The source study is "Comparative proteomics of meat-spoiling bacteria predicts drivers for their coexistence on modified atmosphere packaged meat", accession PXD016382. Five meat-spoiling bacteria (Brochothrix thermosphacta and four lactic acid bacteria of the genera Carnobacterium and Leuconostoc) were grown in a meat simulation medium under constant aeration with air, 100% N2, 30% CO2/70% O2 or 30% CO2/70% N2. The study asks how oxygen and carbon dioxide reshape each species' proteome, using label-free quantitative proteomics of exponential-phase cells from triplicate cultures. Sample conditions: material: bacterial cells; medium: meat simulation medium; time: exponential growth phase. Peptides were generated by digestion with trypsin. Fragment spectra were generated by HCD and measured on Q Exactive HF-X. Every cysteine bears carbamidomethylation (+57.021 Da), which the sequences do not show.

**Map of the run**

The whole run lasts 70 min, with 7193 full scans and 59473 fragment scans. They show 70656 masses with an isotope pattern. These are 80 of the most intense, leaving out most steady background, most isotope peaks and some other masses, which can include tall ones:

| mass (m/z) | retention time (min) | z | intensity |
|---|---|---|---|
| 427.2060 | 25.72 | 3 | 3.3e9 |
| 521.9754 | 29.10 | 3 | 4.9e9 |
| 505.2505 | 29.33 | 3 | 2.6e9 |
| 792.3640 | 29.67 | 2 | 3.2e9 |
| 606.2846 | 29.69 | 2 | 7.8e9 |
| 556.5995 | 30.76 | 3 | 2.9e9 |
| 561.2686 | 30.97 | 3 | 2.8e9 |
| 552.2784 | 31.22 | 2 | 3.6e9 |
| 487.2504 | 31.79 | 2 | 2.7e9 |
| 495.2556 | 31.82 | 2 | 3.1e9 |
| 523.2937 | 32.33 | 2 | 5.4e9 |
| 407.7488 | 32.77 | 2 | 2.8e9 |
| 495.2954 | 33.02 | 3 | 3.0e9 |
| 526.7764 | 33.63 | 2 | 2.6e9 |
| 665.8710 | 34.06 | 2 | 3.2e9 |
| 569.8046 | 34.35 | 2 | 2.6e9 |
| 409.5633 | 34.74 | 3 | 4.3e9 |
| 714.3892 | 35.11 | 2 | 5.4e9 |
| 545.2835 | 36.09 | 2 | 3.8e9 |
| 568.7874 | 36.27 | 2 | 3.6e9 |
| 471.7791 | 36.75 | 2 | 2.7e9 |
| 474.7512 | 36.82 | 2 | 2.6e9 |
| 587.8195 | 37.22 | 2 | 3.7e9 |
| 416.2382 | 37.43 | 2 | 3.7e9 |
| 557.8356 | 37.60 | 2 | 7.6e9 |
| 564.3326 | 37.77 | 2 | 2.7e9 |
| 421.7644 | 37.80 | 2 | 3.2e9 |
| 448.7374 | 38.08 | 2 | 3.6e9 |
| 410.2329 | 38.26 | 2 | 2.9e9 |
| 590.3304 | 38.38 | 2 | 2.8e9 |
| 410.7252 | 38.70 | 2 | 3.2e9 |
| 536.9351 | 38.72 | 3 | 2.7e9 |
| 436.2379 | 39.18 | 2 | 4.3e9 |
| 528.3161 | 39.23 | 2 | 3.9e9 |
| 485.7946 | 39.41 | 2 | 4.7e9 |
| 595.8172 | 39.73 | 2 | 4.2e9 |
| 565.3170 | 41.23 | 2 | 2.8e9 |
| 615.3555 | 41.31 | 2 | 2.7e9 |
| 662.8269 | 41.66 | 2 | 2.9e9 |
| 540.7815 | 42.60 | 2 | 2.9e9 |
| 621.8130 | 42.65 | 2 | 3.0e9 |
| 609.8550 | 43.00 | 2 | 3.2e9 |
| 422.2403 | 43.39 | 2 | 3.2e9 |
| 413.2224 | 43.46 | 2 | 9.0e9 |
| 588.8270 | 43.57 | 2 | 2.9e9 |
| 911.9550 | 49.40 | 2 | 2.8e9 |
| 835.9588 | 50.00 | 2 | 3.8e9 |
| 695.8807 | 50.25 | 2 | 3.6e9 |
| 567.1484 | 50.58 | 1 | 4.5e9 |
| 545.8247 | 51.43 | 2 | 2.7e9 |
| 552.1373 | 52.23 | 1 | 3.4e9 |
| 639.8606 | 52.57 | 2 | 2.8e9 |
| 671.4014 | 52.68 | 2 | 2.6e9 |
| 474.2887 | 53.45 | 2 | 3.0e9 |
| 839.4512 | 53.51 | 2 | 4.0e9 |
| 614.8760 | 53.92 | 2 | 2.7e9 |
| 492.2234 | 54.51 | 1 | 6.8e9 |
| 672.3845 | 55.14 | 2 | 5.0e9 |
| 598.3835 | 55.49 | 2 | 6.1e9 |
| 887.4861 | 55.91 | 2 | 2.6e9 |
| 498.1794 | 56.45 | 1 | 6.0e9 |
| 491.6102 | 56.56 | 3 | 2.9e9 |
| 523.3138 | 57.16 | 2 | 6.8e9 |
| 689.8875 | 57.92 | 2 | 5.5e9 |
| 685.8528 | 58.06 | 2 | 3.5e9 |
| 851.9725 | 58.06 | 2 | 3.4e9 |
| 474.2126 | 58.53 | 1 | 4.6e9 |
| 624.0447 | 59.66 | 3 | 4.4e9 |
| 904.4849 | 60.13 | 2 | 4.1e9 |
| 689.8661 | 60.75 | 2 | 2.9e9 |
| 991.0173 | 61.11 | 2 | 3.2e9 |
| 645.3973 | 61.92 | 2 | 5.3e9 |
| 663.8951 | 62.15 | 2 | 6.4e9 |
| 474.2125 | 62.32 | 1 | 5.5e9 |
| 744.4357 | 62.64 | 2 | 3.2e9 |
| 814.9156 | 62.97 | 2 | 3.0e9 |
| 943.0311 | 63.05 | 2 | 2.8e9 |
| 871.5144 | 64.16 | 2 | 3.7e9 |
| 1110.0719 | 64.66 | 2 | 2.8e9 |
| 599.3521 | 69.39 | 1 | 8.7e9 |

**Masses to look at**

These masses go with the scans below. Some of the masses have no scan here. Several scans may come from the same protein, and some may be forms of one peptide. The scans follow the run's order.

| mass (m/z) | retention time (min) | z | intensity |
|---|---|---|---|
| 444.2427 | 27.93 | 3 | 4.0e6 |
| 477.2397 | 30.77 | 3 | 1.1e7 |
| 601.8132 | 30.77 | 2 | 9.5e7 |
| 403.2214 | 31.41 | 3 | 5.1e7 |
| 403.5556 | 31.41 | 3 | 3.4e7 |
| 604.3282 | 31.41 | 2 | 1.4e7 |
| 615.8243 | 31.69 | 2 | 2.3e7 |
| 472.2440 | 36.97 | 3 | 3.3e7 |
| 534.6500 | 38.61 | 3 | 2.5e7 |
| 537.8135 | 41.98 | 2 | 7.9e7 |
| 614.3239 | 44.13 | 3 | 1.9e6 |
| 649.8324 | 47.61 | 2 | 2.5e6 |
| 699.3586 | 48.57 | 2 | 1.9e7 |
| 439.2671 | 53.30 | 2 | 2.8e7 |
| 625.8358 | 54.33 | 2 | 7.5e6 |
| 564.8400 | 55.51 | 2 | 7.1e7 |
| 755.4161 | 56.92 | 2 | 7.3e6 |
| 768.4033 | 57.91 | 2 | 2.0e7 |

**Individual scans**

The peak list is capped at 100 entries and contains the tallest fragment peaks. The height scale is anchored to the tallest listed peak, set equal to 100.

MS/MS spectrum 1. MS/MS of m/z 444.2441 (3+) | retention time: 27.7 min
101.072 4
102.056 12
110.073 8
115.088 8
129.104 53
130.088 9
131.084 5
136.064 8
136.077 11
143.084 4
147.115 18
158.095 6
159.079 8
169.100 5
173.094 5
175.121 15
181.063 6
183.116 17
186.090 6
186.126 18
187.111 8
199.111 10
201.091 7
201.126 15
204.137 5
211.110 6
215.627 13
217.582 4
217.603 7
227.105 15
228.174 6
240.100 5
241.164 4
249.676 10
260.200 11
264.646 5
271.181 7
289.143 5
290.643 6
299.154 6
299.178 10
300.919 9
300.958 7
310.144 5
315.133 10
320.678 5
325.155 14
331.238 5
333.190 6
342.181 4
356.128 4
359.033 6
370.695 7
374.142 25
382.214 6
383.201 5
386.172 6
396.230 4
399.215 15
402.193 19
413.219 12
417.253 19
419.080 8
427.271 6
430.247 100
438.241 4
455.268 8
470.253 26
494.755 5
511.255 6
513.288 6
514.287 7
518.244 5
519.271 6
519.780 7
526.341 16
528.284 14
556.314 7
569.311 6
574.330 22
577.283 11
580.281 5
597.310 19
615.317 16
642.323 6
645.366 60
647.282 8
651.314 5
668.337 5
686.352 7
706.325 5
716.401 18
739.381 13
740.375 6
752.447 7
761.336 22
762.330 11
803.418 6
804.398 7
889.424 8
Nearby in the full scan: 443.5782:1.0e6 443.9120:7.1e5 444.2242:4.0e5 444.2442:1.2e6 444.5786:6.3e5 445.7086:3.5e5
Candidate: KAAEQSAAENALK, confident
Peaks accounted for: imm(Q) = 101.072; imm(E) = 102.056; y1-H2O = 129.104; y1-NH3 = 130.088; y1 = 147.115; b2-NH3 = 183.116; y2 = 260.200; b5++ = 264.646; b3 = 271.181; b6-H2O++ = 299.154; AEN internal = 315.133; y3 = 331.238; b4-H2O = 382.214; b4-NH3 = 383.201; AAEN internal = 386.172; y4-H2O = 427.271; precursor-H2O+++ = 438.241; b5-NH3 = 511.255; b5 = 528.284; y5-H2O = 556.314; y5 = 574.330; b6-H2O = 597.310; b6 = 615.317; y6 = 645.366; b7-H2O = 668.337; b7 = 686.352; y7 = 716.401; b8-H2O = 739.381; b8-NH3 = 740.375

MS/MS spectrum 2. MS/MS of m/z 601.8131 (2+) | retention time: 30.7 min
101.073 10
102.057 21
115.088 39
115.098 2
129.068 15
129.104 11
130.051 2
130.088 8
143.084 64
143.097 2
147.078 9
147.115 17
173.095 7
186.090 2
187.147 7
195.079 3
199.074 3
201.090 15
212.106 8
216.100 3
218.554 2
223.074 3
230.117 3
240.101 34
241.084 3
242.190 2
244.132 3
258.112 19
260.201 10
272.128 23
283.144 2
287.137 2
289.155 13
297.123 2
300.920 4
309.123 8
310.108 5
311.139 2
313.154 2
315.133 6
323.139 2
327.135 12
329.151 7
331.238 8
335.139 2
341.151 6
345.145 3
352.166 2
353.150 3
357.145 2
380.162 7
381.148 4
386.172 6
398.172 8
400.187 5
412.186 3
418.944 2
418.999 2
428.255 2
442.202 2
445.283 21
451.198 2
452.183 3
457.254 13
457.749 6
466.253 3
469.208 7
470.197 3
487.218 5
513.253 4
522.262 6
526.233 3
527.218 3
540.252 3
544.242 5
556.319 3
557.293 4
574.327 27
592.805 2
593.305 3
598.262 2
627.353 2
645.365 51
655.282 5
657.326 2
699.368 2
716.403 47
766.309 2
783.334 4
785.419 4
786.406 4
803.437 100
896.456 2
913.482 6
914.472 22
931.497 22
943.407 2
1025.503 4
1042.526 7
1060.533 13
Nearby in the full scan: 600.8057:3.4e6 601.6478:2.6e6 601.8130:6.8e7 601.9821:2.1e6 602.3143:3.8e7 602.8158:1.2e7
Relative to scan 1, this peptide measures about 128.10 Da lighter. Shared peaks include that scan's y1, y2, y3, y5, y6 and y7. Shifted by that mass: scan 1's b3 to 143.084 (b2 here), b5 to 400.187 (b4 here), b6 to 487.218 (b5 here).
Candidate: AAEQSAAENALK, confident
Peaks accounted for: imm(Q) = 101.073; imm(E) = 102.057; a2 = 115.088; y1-H2O = 129.104; y1-NH3 = 130.088; b2 = 143.084; y1 = 147.115; AE-CO internal = 173.095; NA internal = 186.090; AE internal = 201.090; SAA-H2O internal = 212.106; QS internal = 216.100; SAA internal = 230.117; EQ-H2O internal = 240.101; y2-H2O = 242.190; a3 = 244.132; EQ internal = 258.112; y2 = 260.201; b3 = 272.128; QSA internal = 287.137; AEN-H2O internal = 297.123; AEQ-H2O internal = 311.139; AEN internal = 315.133; EQS-H2O internal = 327.135; AEQ internal = 329.151; y3 = 331.238; EQS internal = 345.145; AAEN internal = 386.172; b4 = 400.187; y4-NH3 = 428.255; y4 = 445.283; y9++ = 466.253; b5-H2O = 469.208; b5-NH3 = 470.197; b5 = 487.218; y10-NH3++ = 522.262; b6-H2O = 540.252; y5-H2O = 556.319; y5 = 574.327; precursor-H2O++ = 592.805; precursor-H2O++ M+1 = 593.305; y6-H2O = 627.353; y6 = 645.365; y7 = 716.403; y8-H2O = 785.419; y8-NH3 = 786.406; y8 = 803.437; y9-H2O = 913.482; y9-NH3 = 914.472; y9 = 931.497; y10-H2O = 1042.526; y10 = 1060.533

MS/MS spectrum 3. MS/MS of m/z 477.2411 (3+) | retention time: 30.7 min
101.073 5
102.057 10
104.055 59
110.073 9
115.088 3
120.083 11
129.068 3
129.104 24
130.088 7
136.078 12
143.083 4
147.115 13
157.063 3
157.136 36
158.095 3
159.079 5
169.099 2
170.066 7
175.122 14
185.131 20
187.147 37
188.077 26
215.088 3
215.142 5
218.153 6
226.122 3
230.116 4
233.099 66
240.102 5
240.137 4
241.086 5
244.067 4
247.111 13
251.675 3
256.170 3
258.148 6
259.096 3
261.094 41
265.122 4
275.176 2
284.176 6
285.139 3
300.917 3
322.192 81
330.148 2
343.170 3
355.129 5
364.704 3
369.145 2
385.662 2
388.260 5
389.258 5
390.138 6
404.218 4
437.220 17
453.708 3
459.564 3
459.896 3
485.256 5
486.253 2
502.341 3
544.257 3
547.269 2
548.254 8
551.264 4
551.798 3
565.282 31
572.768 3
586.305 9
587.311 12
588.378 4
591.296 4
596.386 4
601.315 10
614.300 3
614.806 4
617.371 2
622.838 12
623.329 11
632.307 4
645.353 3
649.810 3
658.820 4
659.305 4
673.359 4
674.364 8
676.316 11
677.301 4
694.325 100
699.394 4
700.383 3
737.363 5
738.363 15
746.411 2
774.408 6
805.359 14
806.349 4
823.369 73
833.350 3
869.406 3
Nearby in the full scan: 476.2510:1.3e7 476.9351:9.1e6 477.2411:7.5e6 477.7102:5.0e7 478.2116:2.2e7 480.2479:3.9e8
Candidate: IATGAFSHVM(ox)DHK, fairly confident
Peaks accounted for: imm(M) = 104.055; imm(H) = 110.073; imm(F) = 120.083; y1-H2O = 129.104; y1-NH3 = 130.088; y1 = 147.115; a2 = 157.136; b2 = 185.131; y2 = 284.176; y9++ = 544.257; y10++ = 572.768; y12-H2O++ = 649.810; y12++ = 658.820; y7 = 869.406
Probable second peptide in the scan: MEEQDFR, 2+, precursor 477.71. Ions: y1 = 175.122; b2 = 261.094; y2 = 322.192; b3 = 390.138; y3 = 437.220; y4 = 565.282; y5 = 694.325; y6 = 823.369

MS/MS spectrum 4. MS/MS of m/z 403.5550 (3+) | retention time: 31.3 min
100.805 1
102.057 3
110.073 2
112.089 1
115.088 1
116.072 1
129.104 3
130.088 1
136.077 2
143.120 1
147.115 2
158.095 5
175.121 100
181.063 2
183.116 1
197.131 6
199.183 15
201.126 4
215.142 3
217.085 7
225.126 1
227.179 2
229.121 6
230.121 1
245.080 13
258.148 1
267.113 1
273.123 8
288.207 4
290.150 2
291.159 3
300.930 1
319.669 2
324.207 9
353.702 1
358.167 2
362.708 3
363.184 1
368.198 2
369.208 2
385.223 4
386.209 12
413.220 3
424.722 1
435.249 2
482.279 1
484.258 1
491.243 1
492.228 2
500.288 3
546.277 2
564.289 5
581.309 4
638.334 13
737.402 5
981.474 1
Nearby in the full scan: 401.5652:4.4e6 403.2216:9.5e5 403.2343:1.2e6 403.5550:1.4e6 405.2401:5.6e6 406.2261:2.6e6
Candidate: LIDEVGPAHEK as its M+1 isotope, fairly confident / LLDEVGPAHEK as its M+1 isotope, doubtful
The sequence fits with Ile and with Leu.
Peaks accounted for, assuming the first: imm(E) = 102.057; imm(H) = 110.073; y1-H2O = 129.104; y1-NH3 = 130.088; y1 = 147.115; a2 = 199.183; b2 = 227.179; y2-H2O = 258.148; y5++ = 291.159; y6++ = 319.669; IDE internal = 358.167; GPAH internal = 363.184; y7++ = 369.208; y3 = 413.220; y8-H2O++ = 424.722; y4 = 484.258; y9++ = 491.243; y5-NH3 = 564.289; y5 = 581.309; y6 = 638.334; y7 = 737.402; y9 = 981.474

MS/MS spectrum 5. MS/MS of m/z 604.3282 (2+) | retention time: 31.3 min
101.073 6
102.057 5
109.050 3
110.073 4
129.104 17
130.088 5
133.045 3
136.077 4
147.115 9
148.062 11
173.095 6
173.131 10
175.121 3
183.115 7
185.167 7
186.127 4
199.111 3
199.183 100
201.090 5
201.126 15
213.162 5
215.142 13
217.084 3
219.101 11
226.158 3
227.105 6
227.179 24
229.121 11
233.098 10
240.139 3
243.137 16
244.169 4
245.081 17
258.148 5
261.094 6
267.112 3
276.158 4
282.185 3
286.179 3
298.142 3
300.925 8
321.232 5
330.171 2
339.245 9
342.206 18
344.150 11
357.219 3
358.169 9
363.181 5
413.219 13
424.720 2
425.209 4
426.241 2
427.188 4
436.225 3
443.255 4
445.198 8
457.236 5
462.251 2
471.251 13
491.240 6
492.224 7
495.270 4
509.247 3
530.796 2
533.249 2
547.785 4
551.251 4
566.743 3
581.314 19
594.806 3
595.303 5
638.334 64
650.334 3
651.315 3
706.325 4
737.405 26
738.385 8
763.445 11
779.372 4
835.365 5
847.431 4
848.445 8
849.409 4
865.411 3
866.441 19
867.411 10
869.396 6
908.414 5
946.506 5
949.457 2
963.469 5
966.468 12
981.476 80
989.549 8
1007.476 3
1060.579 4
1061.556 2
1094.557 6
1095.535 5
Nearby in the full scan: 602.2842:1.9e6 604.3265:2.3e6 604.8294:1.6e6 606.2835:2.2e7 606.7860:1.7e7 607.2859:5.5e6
Candidate: LIDEVGPAHEK, fairly confident / LLDEVGPAHEK, doubtful
The sequence fits with Ile and with Leu.
Peaks accounted for, assuming the first: imm(E) = 102.057; imm(H) = 110.073; y1-H2O = 129.104; y1-NH3 = 130.088; y1 = 147.115; a2 = 199.183; ID-CO internal = 201.126; DE-CO internal = 217.084; b2 = 227.179; ID internal = 229.121; DE internal = 245.081; y2-H2O = 258.148; HE internal = 267.112; y2 = 276.158; b3 = 342.206; DEV internal = 344.150; GPAH internal = 363.181; y3 = 413.219; y8-H2O++ = 424.720; y8-NH3++ = 425.209; a4 = 443.255; IDEV internal = 457.236; b4 = 471.251; y9++ = 491.240; y10++ = 547.785; y5 = 581.314; y6 = 638.334; y7 = 737.405; y8-H2O = 848.445; y8 = 866.441; y9-H2O = 963.469; y9 = 981.476; y10 = 1094.557

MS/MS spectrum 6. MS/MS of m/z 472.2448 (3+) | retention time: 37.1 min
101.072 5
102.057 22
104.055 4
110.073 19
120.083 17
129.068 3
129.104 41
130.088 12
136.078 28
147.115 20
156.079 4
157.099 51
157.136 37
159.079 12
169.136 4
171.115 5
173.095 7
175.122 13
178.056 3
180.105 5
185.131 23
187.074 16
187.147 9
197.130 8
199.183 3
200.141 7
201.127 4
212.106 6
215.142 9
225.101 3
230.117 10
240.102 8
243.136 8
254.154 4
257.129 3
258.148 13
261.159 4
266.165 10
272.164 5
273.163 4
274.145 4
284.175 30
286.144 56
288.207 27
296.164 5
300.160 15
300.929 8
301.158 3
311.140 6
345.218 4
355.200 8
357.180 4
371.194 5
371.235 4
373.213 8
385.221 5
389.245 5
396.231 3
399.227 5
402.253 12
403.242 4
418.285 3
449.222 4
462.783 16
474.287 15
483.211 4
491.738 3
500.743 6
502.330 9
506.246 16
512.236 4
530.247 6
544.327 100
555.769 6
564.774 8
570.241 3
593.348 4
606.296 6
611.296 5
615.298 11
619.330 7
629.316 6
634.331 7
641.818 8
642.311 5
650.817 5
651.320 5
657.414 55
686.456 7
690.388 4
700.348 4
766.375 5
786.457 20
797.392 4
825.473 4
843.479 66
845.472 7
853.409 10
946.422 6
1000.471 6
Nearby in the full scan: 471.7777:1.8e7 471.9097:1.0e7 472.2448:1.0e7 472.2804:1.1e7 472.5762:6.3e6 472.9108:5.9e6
Candidate: IATGAFSHVMDHK as its M+1 isotope, confident
Peaks accounted for: imm(M) = 104.055; imm(H) = 110.073; imm(F) = 120.083; y1-H2O = 129.104; y1-NH3 = 130.088; y1 = 147.115; a2 = 157.136; b2 = 185.131; ATG-H2O internal = 212.106; ATG internal = 230.117; y2-H2O = 266.165; y2 = 284.175; b5-H2O = 396.231; HVMD internal = 483.211; y8-H2O++ = 491.738; y8++ = 500.743; y4-H2O = 512.236; y4 = 530.247; y10-H2O++ = 555.769; y10++ = 564.774; y11-H2O++ = 606.296; y11++ = 615.298; y5 = 629.316; y12-H2O++ = 641.818; y12++ = 650.817; y12++ M+1 = 651.320; y6 = 766.375; y7 = 853.409; y8 = 1000.471

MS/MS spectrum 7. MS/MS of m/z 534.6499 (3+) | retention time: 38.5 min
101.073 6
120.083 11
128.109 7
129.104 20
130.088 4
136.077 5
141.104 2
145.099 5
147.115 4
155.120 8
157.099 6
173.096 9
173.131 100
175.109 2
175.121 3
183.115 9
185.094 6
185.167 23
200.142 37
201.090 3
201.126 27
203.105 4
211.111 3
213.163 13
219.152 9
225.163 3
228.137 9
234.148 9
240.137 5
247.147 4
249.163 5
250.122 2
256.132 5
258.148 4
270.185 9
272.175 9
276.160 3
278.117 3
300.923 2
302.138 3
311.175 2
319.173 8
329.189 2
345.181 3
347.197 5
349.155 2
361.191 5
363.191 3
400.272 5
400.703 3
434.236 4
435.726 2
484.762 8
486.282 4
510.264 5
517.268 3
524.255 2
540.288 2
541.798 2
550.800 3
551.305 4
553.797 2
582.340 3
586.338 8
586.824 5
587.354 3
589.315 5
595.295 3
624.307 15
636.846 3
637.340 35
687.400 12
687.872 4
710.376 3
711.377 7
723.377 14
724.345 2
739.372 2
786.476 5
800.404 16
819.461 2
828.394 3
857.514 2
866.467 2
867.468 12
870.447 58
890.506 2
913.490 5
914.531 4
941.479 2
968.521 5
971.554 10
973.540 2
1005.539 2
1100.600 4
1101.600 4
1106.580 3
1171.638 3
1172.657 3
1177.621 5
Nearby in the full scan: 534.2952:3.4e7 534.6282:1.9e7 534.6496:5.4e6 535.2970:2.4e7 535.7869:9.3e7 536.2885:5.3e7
Candidate: LVIVATDASENTIKK, fairly confident
Peaks accounted for: y1-H2O = 129.104; y1-NH3 = 130.088; y1 = 147.115; a2 = 185.167; b2 = 213.163; y10++ = 553.797; y11++ = 589.315; y7 = 819.461; y8 = 890.506; y9 = 1005.539; y10 = 1106.580; y11 = 1177.621

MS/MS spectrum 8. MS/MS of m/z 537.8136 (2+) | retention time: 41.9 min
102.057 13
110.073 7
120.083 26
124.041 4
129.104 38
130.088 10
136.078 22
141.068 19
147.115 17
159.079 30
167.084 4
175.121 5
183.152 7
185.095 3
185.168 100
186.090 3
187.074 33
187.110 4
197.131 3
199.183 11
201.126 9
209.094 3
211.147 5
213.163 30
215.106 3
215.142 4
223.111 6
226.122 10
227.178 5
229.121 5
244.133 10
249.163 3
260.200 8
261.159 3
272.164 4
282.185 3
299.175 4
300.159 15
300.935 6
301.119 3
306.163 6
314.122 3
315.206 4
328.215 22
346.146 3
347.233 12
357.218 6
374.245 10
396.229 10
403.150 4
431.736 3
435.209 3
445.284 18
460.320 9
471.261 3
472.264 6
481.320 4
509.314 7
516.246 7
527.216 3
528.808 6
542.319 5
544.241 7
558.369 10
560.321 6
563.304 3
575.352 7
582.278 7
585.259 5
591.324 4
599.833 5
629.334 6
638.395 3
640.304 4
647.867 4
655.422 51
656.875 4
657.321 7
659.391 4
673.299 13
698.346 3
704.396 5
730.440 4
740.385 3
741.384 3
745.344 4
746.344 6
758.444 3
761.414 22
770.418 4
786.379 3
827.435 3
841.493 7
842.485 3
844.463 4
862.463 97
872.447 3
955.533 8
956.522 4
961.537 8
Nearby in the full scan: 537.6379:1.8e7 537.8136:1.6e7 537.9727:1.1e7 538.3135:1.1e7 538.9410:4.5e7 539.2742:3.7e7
Candidate: LVTGEDLSLK, confident
Peaks accounted for: imm(E) = 102.057; y1-H2O = 129.104; y1-NH3 = 130.088; y1 = 147.115; a2 = 185.168; b2 = 213.163; y2 = 260.200; y3 = 347.233; TGED internal = 403.150; y8++ = 431.736; y4 = 460.320; y9-H2O++ = 472.264; precursor-H2O++ = 528.808; y5 = 575.352; y6 = 704.396; y7 = 761.414; y8 = 862.463; y9 = 961.537
Probable second peptide in the scan: GEILDKNGEPLANLK, 3+, precursor 537.64. Ions: b2 = 187.074; b3 = 300.159; y3 = 374.245; y4 = 445.284; y5 = 558.369; y6 = 655.422; b7 = 770.418; b8 = 827.435; y8 = 841.493; y9 = 955.533

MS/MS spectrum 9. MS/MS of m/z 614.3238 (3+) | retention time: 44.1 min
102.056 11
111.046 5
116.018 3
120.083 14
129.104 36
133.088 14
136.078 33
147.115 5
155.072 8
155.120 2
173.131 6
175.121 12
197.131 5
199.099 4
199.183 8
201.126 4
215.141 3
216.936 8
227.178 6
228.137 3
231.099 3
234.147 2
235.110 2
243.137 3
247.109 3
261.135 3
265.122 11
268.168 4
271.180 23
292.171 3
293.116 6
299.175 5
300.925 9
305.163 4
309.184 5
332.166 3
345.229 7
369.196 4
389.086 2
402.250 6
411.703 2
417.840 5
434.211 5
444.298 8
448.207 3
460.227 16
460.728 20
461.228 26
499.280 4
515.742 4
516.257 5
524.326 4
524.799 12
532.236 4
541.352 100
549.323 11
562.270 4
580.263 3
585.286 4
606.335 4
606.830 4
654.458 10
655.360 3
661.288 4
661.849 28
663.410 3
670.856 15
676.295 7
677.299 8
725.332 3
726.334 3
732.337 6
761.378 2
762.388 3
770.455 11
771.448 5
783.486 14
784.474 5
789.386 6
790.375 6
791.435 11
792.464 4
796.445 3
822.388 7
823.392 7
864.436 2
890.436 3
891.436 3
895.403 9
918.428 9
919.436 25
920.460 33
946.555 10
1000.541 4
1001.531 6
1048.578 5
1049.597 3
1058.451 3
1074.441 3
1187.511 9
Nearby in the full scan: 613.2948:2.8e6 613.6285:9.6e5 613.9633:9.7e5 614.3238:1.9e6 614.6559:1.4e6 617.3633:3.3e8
Candidate: ISDKCQYYEIPVAVR, confident
Peaks accounted for: imm(E) = 102.056; imm(Y) = 136.078; a2 = 173.131; y1 = 175.121; b2 = 201.126; PVA internal = 268.168; y5++ = 271.180; y3 = 345.229; y4 = 444.298; b7++ = 448.207; y5-NH3 = 524.326; y5 = 541.352; KCQY internal = 580.263; b6 = 732.337; y7 = 783.486; y14++ = 864.436; b7 = 895.403; y8 = 946.555; b9 = 1187.511

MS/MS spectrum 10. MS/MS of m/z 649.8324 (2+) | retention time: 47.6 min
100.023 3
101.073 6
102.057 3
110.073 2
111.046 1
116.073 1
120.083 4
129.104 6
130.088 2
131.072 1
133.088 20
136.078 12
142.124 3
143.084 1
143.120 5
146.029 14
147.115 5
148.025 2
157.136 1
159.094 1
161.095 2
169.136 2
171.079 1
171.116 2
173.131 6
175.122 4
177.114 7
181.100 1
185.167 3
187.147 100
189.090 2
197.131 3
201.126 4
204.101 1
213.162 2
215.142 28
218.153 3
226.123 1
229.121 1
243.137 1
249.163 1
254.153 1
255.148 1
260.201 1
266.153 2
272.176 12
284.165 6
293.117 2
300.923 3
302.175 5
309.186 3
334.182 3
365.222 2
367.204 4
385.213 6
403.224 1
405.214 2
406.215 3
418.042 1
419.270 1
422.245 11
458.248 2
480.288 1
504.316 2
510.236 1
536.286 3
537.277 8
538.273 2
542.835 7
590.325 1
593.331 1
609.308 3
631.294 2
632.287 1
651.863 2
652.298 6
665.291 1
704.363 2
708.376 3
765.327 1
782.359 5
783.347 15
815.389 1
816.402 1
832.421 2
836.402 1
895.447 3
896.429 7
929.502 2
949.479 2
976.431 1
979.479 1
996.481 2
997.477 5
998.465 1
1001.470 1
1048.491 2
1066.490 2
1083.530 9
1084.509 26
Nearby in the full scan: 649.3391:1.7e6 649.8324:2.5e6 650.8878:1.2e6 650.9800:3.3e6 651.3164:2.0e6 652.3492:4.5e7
Candidate: TISTIMDN(deam)GFAK, fairly confident
Peaks accounted for: imm(F) = 120.083; y1-H2O = 129.104; y1-NH3 = 130.088; y1 = 147.115; ST-CO internal = 161.095; ST-H2O internal = 171.079; a2 = 187.147; ST internal = 189.090; b2-H2O = 197.131; y2-NH3 = 201.126; b2 = 215.142; y2 = 218.153; b3-H2O = 284.165; b3 = 302.175; y3 = 365.222; b4-H2O = 385.213; b4 = 403.224; y4-NH3 = 405.214; y4 = 422.245; y5 = 537.277; y6 = 652.298; y7-H2O = 765.327; y7 = 783.347; y8 = 896.429; y9-H2O = 979.479; y9 = 997.477; y10-H2O = 1066.490; y10 = 1084.509

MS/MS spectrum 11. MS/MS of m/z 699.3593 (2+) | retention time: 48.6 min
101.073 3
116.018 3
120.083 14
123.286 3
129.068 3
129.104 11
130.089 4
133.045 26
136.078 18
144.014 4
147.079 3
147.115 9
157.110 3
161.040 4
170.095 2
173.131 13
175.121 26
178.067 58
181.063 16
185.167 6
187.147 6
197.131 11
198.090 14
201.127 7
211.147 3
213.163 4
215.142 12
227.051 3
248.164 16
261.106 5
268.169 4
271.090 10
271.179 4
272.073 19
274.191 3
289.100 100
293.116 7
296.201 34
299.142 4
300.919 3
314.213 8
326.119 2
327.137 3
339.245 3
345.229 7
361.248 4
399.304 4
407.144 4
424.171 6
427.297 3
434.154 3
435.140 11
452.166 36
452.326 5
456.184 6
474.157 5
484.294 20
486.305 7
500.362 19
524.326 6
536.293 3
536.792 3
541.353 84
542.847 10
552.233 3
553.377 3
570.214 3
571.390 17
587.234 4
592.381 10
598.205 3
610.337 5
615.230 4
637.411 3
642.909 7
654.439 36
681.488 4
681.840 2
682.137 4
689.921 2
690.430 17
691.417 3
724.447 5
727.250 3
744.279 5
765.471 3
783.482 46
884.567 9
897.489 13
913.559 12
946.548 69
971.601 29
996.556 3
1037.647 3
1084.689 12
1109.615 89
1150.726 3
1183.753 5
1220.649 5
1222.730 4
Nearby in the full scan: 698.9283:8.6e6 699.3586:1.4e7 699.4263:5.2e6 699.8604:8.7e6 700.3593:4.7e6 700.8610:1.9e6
Relative to scan 9, this peptide measures about 443.25 Da lighter. The peaks in common include that scan's y1, y3, y5, y5++, y7 and y8. Shifted by that mass: scan 9's b7 to 452.166 (b3 here), b9 to 744.279 (b5 here).
Candidate: CQYYEIPVAVR, confident
Peaks accounted for: imm(Q) = 101.073; a1 = 133.045; imm(Y) = 136.078; y1-H2O = 157.110; y1 = 175.121; PV internal = 197.131; IP internal = 211.147; a2 = 261.106; PVA internal = 268.169; b2-H2O = 271.090; y5++ = 271.179; b2-NH3 = 272.073; y2 = 274.191; b2 = 289.100; YE internal = 293.116; YY-CO internal = 299.142; YY internal = 327.137; y3 = 345.229; a3 = 424.171; b3-H2O = 434.154; b3-NH3 = 435.140; b3 = 452.166; YYE internal = 456.184; y5-NH3 = 524.326; y5 = 541.353; a4 = 587.234; b4-NH3 = 598.205; y10-H2O++ = 610.337; b4 = 615.230; y6-NH3 = 637.411; y6 = 654.439; b5-NH3 = 727.250; b5 = 744.279; y7-H2O = 765.471; y7 = 783.482; y8 = 946.548; y9 = 1109.615; y10-NH3 = 1220.649

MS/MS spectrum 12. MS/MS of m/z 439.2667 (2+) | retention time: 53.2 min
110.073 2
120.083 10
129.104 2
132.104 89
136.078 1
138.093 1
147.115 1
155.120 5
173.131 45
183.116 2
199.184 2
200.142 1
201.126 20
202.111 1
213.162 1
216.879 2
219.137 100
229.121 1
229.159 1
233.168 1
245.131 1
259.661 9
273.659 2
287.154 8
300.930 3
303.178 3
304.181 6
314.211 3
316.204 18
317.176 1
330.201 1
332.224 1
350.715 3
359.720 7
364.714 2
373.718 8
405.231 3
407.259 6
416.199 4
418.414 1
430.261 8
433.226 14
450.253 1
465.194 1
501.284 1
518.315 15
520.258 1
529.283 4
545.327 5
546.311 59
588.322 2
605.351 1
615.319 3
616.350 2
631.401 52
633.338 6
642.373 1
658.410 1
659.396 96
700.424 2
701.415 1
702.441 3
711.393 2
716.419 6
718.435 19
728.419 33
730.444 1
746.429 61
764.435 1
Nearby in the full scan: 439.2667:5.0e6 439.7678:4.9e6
Candidate: FRELLSI, confident
Peaks accounted for: imm(F) = 120.083; y1 = 132.104; y2-H2O = 201.126; y2 = 219.137; b4++ = 273.659; b2-NH3 = 287.154; b2 = 304.181; y3-H2O = 314.211; b5++ = 330.201; y3 = 332.224; b6-H2O++ = 364.714; b6++ = 373.718; a3 = 405.231; b3-NH3 = 416.199; precursor-H2O++ = 430.261; b3 = 433.226; a4 = 518.315; b4-NH3 = 529.283; b4 = 546.311; a5 = 631.401; b5-NH3 = 642.373; b5 = 659.396; a6 = 718.435; b6-H2O = 728.419; b6 = 746.429

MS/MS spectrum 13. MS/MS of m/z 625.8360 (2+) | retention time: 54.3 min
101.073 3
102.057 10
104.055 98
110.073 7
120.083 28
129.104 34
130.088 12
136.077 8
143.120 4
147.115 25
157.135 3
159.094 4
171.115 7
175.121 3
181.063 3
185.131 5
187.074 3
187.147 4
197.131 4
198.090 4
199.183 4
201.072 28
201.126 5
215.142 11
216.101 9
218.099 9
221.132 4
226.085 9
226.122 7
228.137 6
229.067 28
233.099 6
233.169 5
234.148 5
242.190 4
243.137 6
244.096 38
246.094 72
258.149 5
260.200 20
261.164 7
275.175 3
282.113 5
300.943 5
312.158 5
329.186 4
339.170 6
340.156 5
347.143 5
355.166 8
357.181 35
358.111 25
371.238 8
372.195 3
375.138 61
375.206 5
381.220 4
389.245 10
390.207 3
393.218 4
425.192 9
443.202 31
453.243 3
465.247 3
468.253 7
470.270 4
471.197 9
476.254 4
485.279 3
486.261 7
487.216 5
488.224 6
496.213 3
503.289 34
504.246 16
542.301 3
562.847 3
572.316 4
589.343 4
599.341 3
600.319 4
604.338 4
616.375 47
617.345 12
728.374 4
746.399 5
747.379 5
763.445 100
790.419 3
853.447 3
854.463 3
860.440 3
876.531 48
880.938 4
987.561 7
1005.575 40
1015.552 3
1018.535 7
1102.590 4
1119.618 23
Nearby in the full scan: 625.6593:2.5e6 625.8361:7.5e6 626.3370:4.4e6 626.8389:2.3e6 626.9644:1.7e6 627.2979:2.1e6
Candidate: MNELFLNELK, confident
Peaks accounted for: imm(E) = 102.057; imm(M) = 104.055; imm(F) = 120.083; y1-H2O = 129.104; y1-NH3 = 130.088; y1 = 147.115; EL-CO internal = 215.142; NE-CO internal = 216.101; a2 = 218.099; NE-H2O internal = 226.085; LN internal = 228.137; b2-NH3 = 229.067; LF-CO internal = 233.169; y2-H2O = 242.190; EL internal = 243.137; NE internal = 244.096; b2 = 246.094; y2 = 260.200; LF internal = 261.164; NEL-H2O internal = 339.170; a3 = 347.143; NEL internal = 357.181; b3-NH3 = 358.111; y3-H2O = 371.238; ELF-H2O internal = 372.195; b3 = 375.138; FLN internal = 375.206; y3 = 389.245; ELF internal = 390.207; LNEL internal = 470.270; b4-NH3 = 471.197; y4-H2O = 485.279; y4-NH3 = 486.261; b4 = 488.224; y4 = 503.289; y5 = 616.375; y6 = 763.445; y7 = 876.531; y8-H2O = 987.561; y8 = 1005.575; y9-NH3 = 1102.590; y9 = 1119.618

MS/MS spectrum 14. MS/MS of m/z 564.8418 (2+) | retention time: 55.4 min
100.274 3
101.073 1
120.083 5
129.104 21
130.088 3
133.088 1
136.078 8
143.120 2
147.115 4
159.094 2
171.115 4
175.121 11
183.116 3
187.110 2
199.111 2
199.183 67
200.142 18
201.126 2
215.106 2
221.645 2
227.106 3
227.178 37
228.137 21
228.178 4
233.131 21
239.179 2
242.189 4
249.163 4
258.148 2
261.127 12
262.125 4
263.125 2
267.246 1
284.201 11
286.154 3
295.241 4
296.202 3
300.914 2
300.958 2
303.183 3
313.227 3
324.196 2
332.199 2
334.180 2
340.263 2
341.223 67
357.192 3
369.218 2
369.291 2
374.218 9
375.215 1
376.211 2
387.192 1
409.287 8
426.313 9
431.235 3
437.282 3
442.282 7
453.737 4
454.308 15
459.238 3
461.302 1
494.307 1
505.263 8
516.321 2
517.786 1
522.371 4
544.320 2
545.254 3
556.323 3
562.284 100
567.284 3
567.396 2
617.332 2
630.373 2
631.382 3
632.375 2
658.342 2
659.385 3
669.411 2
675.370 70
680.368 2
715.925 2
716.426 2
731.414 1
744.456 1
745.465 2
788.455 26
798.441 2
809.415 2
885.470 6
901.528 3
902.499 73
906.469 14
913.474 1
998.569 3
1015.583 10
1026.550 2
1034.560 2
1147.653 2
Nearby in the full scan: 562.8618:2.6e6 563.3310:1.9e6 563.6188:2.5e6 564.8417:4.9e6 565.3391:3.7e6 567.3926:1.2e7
Candidate: ILNLLGMAQR, confident
Peaks accounted for: imm(Q) = 101.073; LG-CO internal = 143.120; LG internal = 171.115; y1 = 175.121; a2 = 199.183; LN-CO internal = 200.142; b2 = 227.178; LN internal = 228.137; LLG internal = 284.201; y2-NH3 = 286.154; y2 = 303.183; a3 = 313.227; b3-NH3 = 324.196; b3 = 341.223; y3-NH3 = 357.192; y3 = 374.218; a4 = 426.313; b4-NH3 = 437.282; b4 = 454.308; y4 = 505.263; y5-NH3 = 545.254; precursor-NH3++ = 556.323; y5 = 562.284; b5 = 567.396; y6-NH3 = 658.342; y6 = 675.370; y7 = 788.455; y8-NH3 = 885.470; y8 = 902.499; y9 = 1015.583

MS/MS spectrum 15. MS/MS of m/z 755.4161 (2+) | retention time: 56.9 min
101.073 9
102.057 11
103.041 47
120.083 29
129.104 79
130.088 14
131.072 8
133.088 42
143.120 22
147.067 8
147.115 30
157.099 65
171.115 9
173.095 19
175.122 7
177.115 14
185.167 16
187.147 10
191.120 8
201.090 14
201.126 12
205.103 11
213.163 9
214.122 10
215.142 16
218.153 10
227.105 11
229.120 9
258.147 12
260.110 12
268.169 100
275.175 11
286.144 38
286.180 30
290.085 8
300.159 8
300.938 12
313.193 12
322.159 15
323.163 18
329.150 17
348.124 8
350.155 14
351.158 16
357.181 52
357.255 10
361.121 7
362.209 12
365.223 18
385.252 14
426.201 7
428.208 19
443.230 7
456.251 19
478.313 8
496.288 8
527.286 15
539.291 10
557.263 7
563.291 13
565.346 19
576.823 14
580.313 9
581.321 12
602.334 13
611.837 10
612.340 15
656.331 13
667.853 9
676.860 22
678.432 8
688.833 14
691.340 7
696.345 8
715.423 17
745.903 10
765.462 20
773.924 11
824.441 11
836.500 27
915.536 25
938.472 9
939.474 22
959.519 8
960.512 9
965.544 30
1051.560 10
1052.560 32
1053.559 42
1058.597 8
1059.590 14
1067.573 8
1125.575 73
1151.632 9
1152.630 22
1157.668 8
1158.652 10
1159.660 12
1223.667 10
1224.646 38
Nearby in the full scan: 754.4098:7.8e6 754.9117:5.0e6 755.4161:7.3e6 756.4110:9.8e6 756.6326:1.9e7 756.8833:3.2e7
Candidate: ATIVCEASLSLFAK, confident
Peaks accounted for: imm(E) = 102.057; imm(F) = 120.083; y1-H2O = 129.104; y1-NH3 = 130.088; y1 = 147.115; b2 = 173.095; y2-NH3 = 201.126; y2 = 218.153; b3-H2O = 268.169; b3 = 286.180; a4 = 357.255; CEA internal = 361.121; y3 = 365.223; b4 = 385.252; y4 = 478.313; y10++ = 563.291; y5 = 565.346; y6 = 678.432; y7 = 765.462; y8 = 836.500; y9 = 965.544; y10 = 1125.575; y11 = 1224.646
Probable second peptide in the scan: GIPEAQIKPTAMISLINNVQK, 3+, precursor 755.77. Ions: b2 = 171.115; y2 = 275.175; y5 = 602.334; y6 = 715.423; y8 = 915.536; y10 = 1159.660

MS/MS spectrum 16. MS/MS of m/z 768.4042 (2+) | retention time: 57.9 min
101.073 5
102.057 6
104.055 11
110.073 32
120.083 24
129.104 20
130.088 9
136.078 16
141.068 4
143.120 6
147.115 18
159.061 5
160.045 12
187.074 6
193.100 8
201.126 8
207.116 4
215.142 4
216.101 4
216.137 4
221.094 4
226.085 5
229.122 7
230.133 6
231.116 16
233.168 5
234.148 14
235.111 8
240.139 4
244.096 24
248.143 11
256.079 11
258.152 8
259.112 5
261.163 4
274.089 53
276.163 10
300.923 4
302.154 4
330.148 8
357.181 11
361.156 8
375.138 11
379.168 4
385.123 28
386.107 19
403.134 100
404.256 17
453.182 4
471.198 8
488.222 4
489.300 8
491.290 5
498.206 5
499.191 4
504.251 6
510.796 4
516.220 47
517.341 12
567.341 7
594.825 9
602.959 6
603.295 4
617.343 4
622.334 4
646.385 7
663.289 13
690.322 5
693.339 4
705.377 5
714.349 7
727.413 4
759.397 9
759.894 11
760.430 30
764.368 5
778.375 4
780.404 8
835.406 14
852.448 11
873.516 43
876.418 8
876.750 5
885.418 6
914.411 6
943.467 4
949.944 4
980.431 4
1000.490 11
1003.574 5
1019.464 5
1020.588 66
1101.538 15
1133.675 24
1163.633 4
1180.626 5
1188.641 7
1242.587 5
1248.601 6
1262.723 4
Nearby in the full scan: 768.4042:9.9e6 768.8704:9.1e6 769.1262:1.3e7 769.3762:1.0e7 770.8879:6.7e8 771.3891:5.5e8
Candidate: (fo)-MNELFLNELKEK, leaning
Peaks accounted for: imm(E) = 102.057; imm(M) = 104.055; imm(F) = 120.083; y1-H2O = 129.104; y1-NH3 = 130.088; y1 = 147.115; b1 = 160.045; NE-CO internal = 216.101; NE-H2O internal = 226.085; LF-CO internal = 233.168; NE internal = 244.096; b2-H2O = 256.079; y2-H2O = 258.152; LF internal = 261.163; b2 = 274.089; NEL internal = 357.181; a3 = 375.138; b3-H2O = 385.123; b3-NH3 = 386.107; b3 = 403.134; y3 = 404.256; a4 = 488.222; b4-H2O = 498.206; b4-NH3 = 499.191; NELF internal = 504.251; y8++ = 510.796; b4 = 516.220; y4 = 517.341; y9++ = 567.341; y5 = 646.385; b5 = 663.289; precursor-H2O++ = 759.397; precursor-NH3++ = 759.894; y6 = 760.430; y7 = 873.516; b8 = 1019.464; y8 = 1020.588; y9 = 1133.675; y10 = 1262.723

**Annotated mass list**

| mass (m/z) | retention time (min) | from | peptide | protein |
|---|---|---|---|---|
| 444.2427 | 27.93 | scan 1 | KAAEQSAAENALK | rnc |
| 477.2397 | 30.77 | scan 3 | IATGAFSHVM(ox)DHK | rnc |
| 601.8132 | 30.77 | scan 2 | AAEQSAAENALK | rnc |
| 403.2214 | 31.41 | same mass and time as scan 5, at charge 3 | LIDEVGPAHEK | rnc |
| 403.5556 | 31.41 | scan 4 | LIDEVGPAHEK as its M+1 isotope | rnc |
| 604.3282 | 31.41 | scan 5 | LIDEVGPAHEK | rnc |
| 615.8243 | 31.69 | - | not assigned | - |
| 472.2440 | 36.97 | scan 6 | IATGAFSHVMDHK as its M+1 isotope | rnc |
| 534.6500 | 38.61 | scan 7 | LVIVATDASENTIKK | Ribosomal protein eL8/eL30/eS12/Gadd45 domain-containing protein (A0A2R8A0G6) |
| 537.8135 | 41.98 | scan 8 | LVTGEDLSLK | Ribosomal protein eL8/eL30/eS12/Gadd45 domain-containing protein (A0A2R8A0G6) |
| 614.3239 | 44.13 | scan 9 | ISDKCQYYEIPVAVR | Ribosomal protein eL8/eL30/eS12/Gadd45 domain-containing protein (A0A2R8A0G6) |
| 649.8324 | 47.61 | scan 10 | TISTIMDN(deam)GFAK | Ribosomal protein eL8/eL30/eS12/Gadd45 domain-containing protein (A0A2R8A0G6) |
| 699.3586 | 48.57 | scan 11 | CQYYEIPVAVR | Ribosomal protein eL8/eL30/eS12/Gadd45 domain-containing protein (A0A2R8A0G6) |
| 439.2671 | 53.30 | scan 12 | FRELLSI | Ribosomal protein eL8/eL30/eS12/Gadd45 domain-containing protein (A0A2R8A0G6) |
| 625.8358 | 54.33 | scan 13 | MNELFLNELK | rnc |
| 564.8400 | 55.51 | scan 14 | ILNLLGMAQR | Ribosomal protein eL8/eL30/eS12/Gadd45 domain-containing protein (A0A2R8A0G6) |
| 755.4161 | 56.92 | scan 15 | ATIVCEASLSLFAK | rnc |
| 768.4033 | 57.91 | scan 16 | (fo)-MNELFLNELKEK (uncertain) | rnc, if the peptide is right |

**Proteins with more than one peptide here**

- Scans 1, 2, 3, 4, 5, 6, 13 and 15: 6 peptides of Ribonuclease 3 (rnc, A0A2R8A0L4). These scans cover residues 1-10, 80-93, 151-163, 182-192 and 214-226 of its 231 residues. Scan 16 may belong here too.
- Scans 7, 8, 9, 10, 11, 12 and 14: 7 peptides of Ribosomal protein eL8/eL30/eS12/Gadd45 domain-containing protein (CKN69_09475, A0A2R8A0G6). These scans cover residues 8-17, 21-30, 39-68, 83-94 and 96-102 of its 102 residues.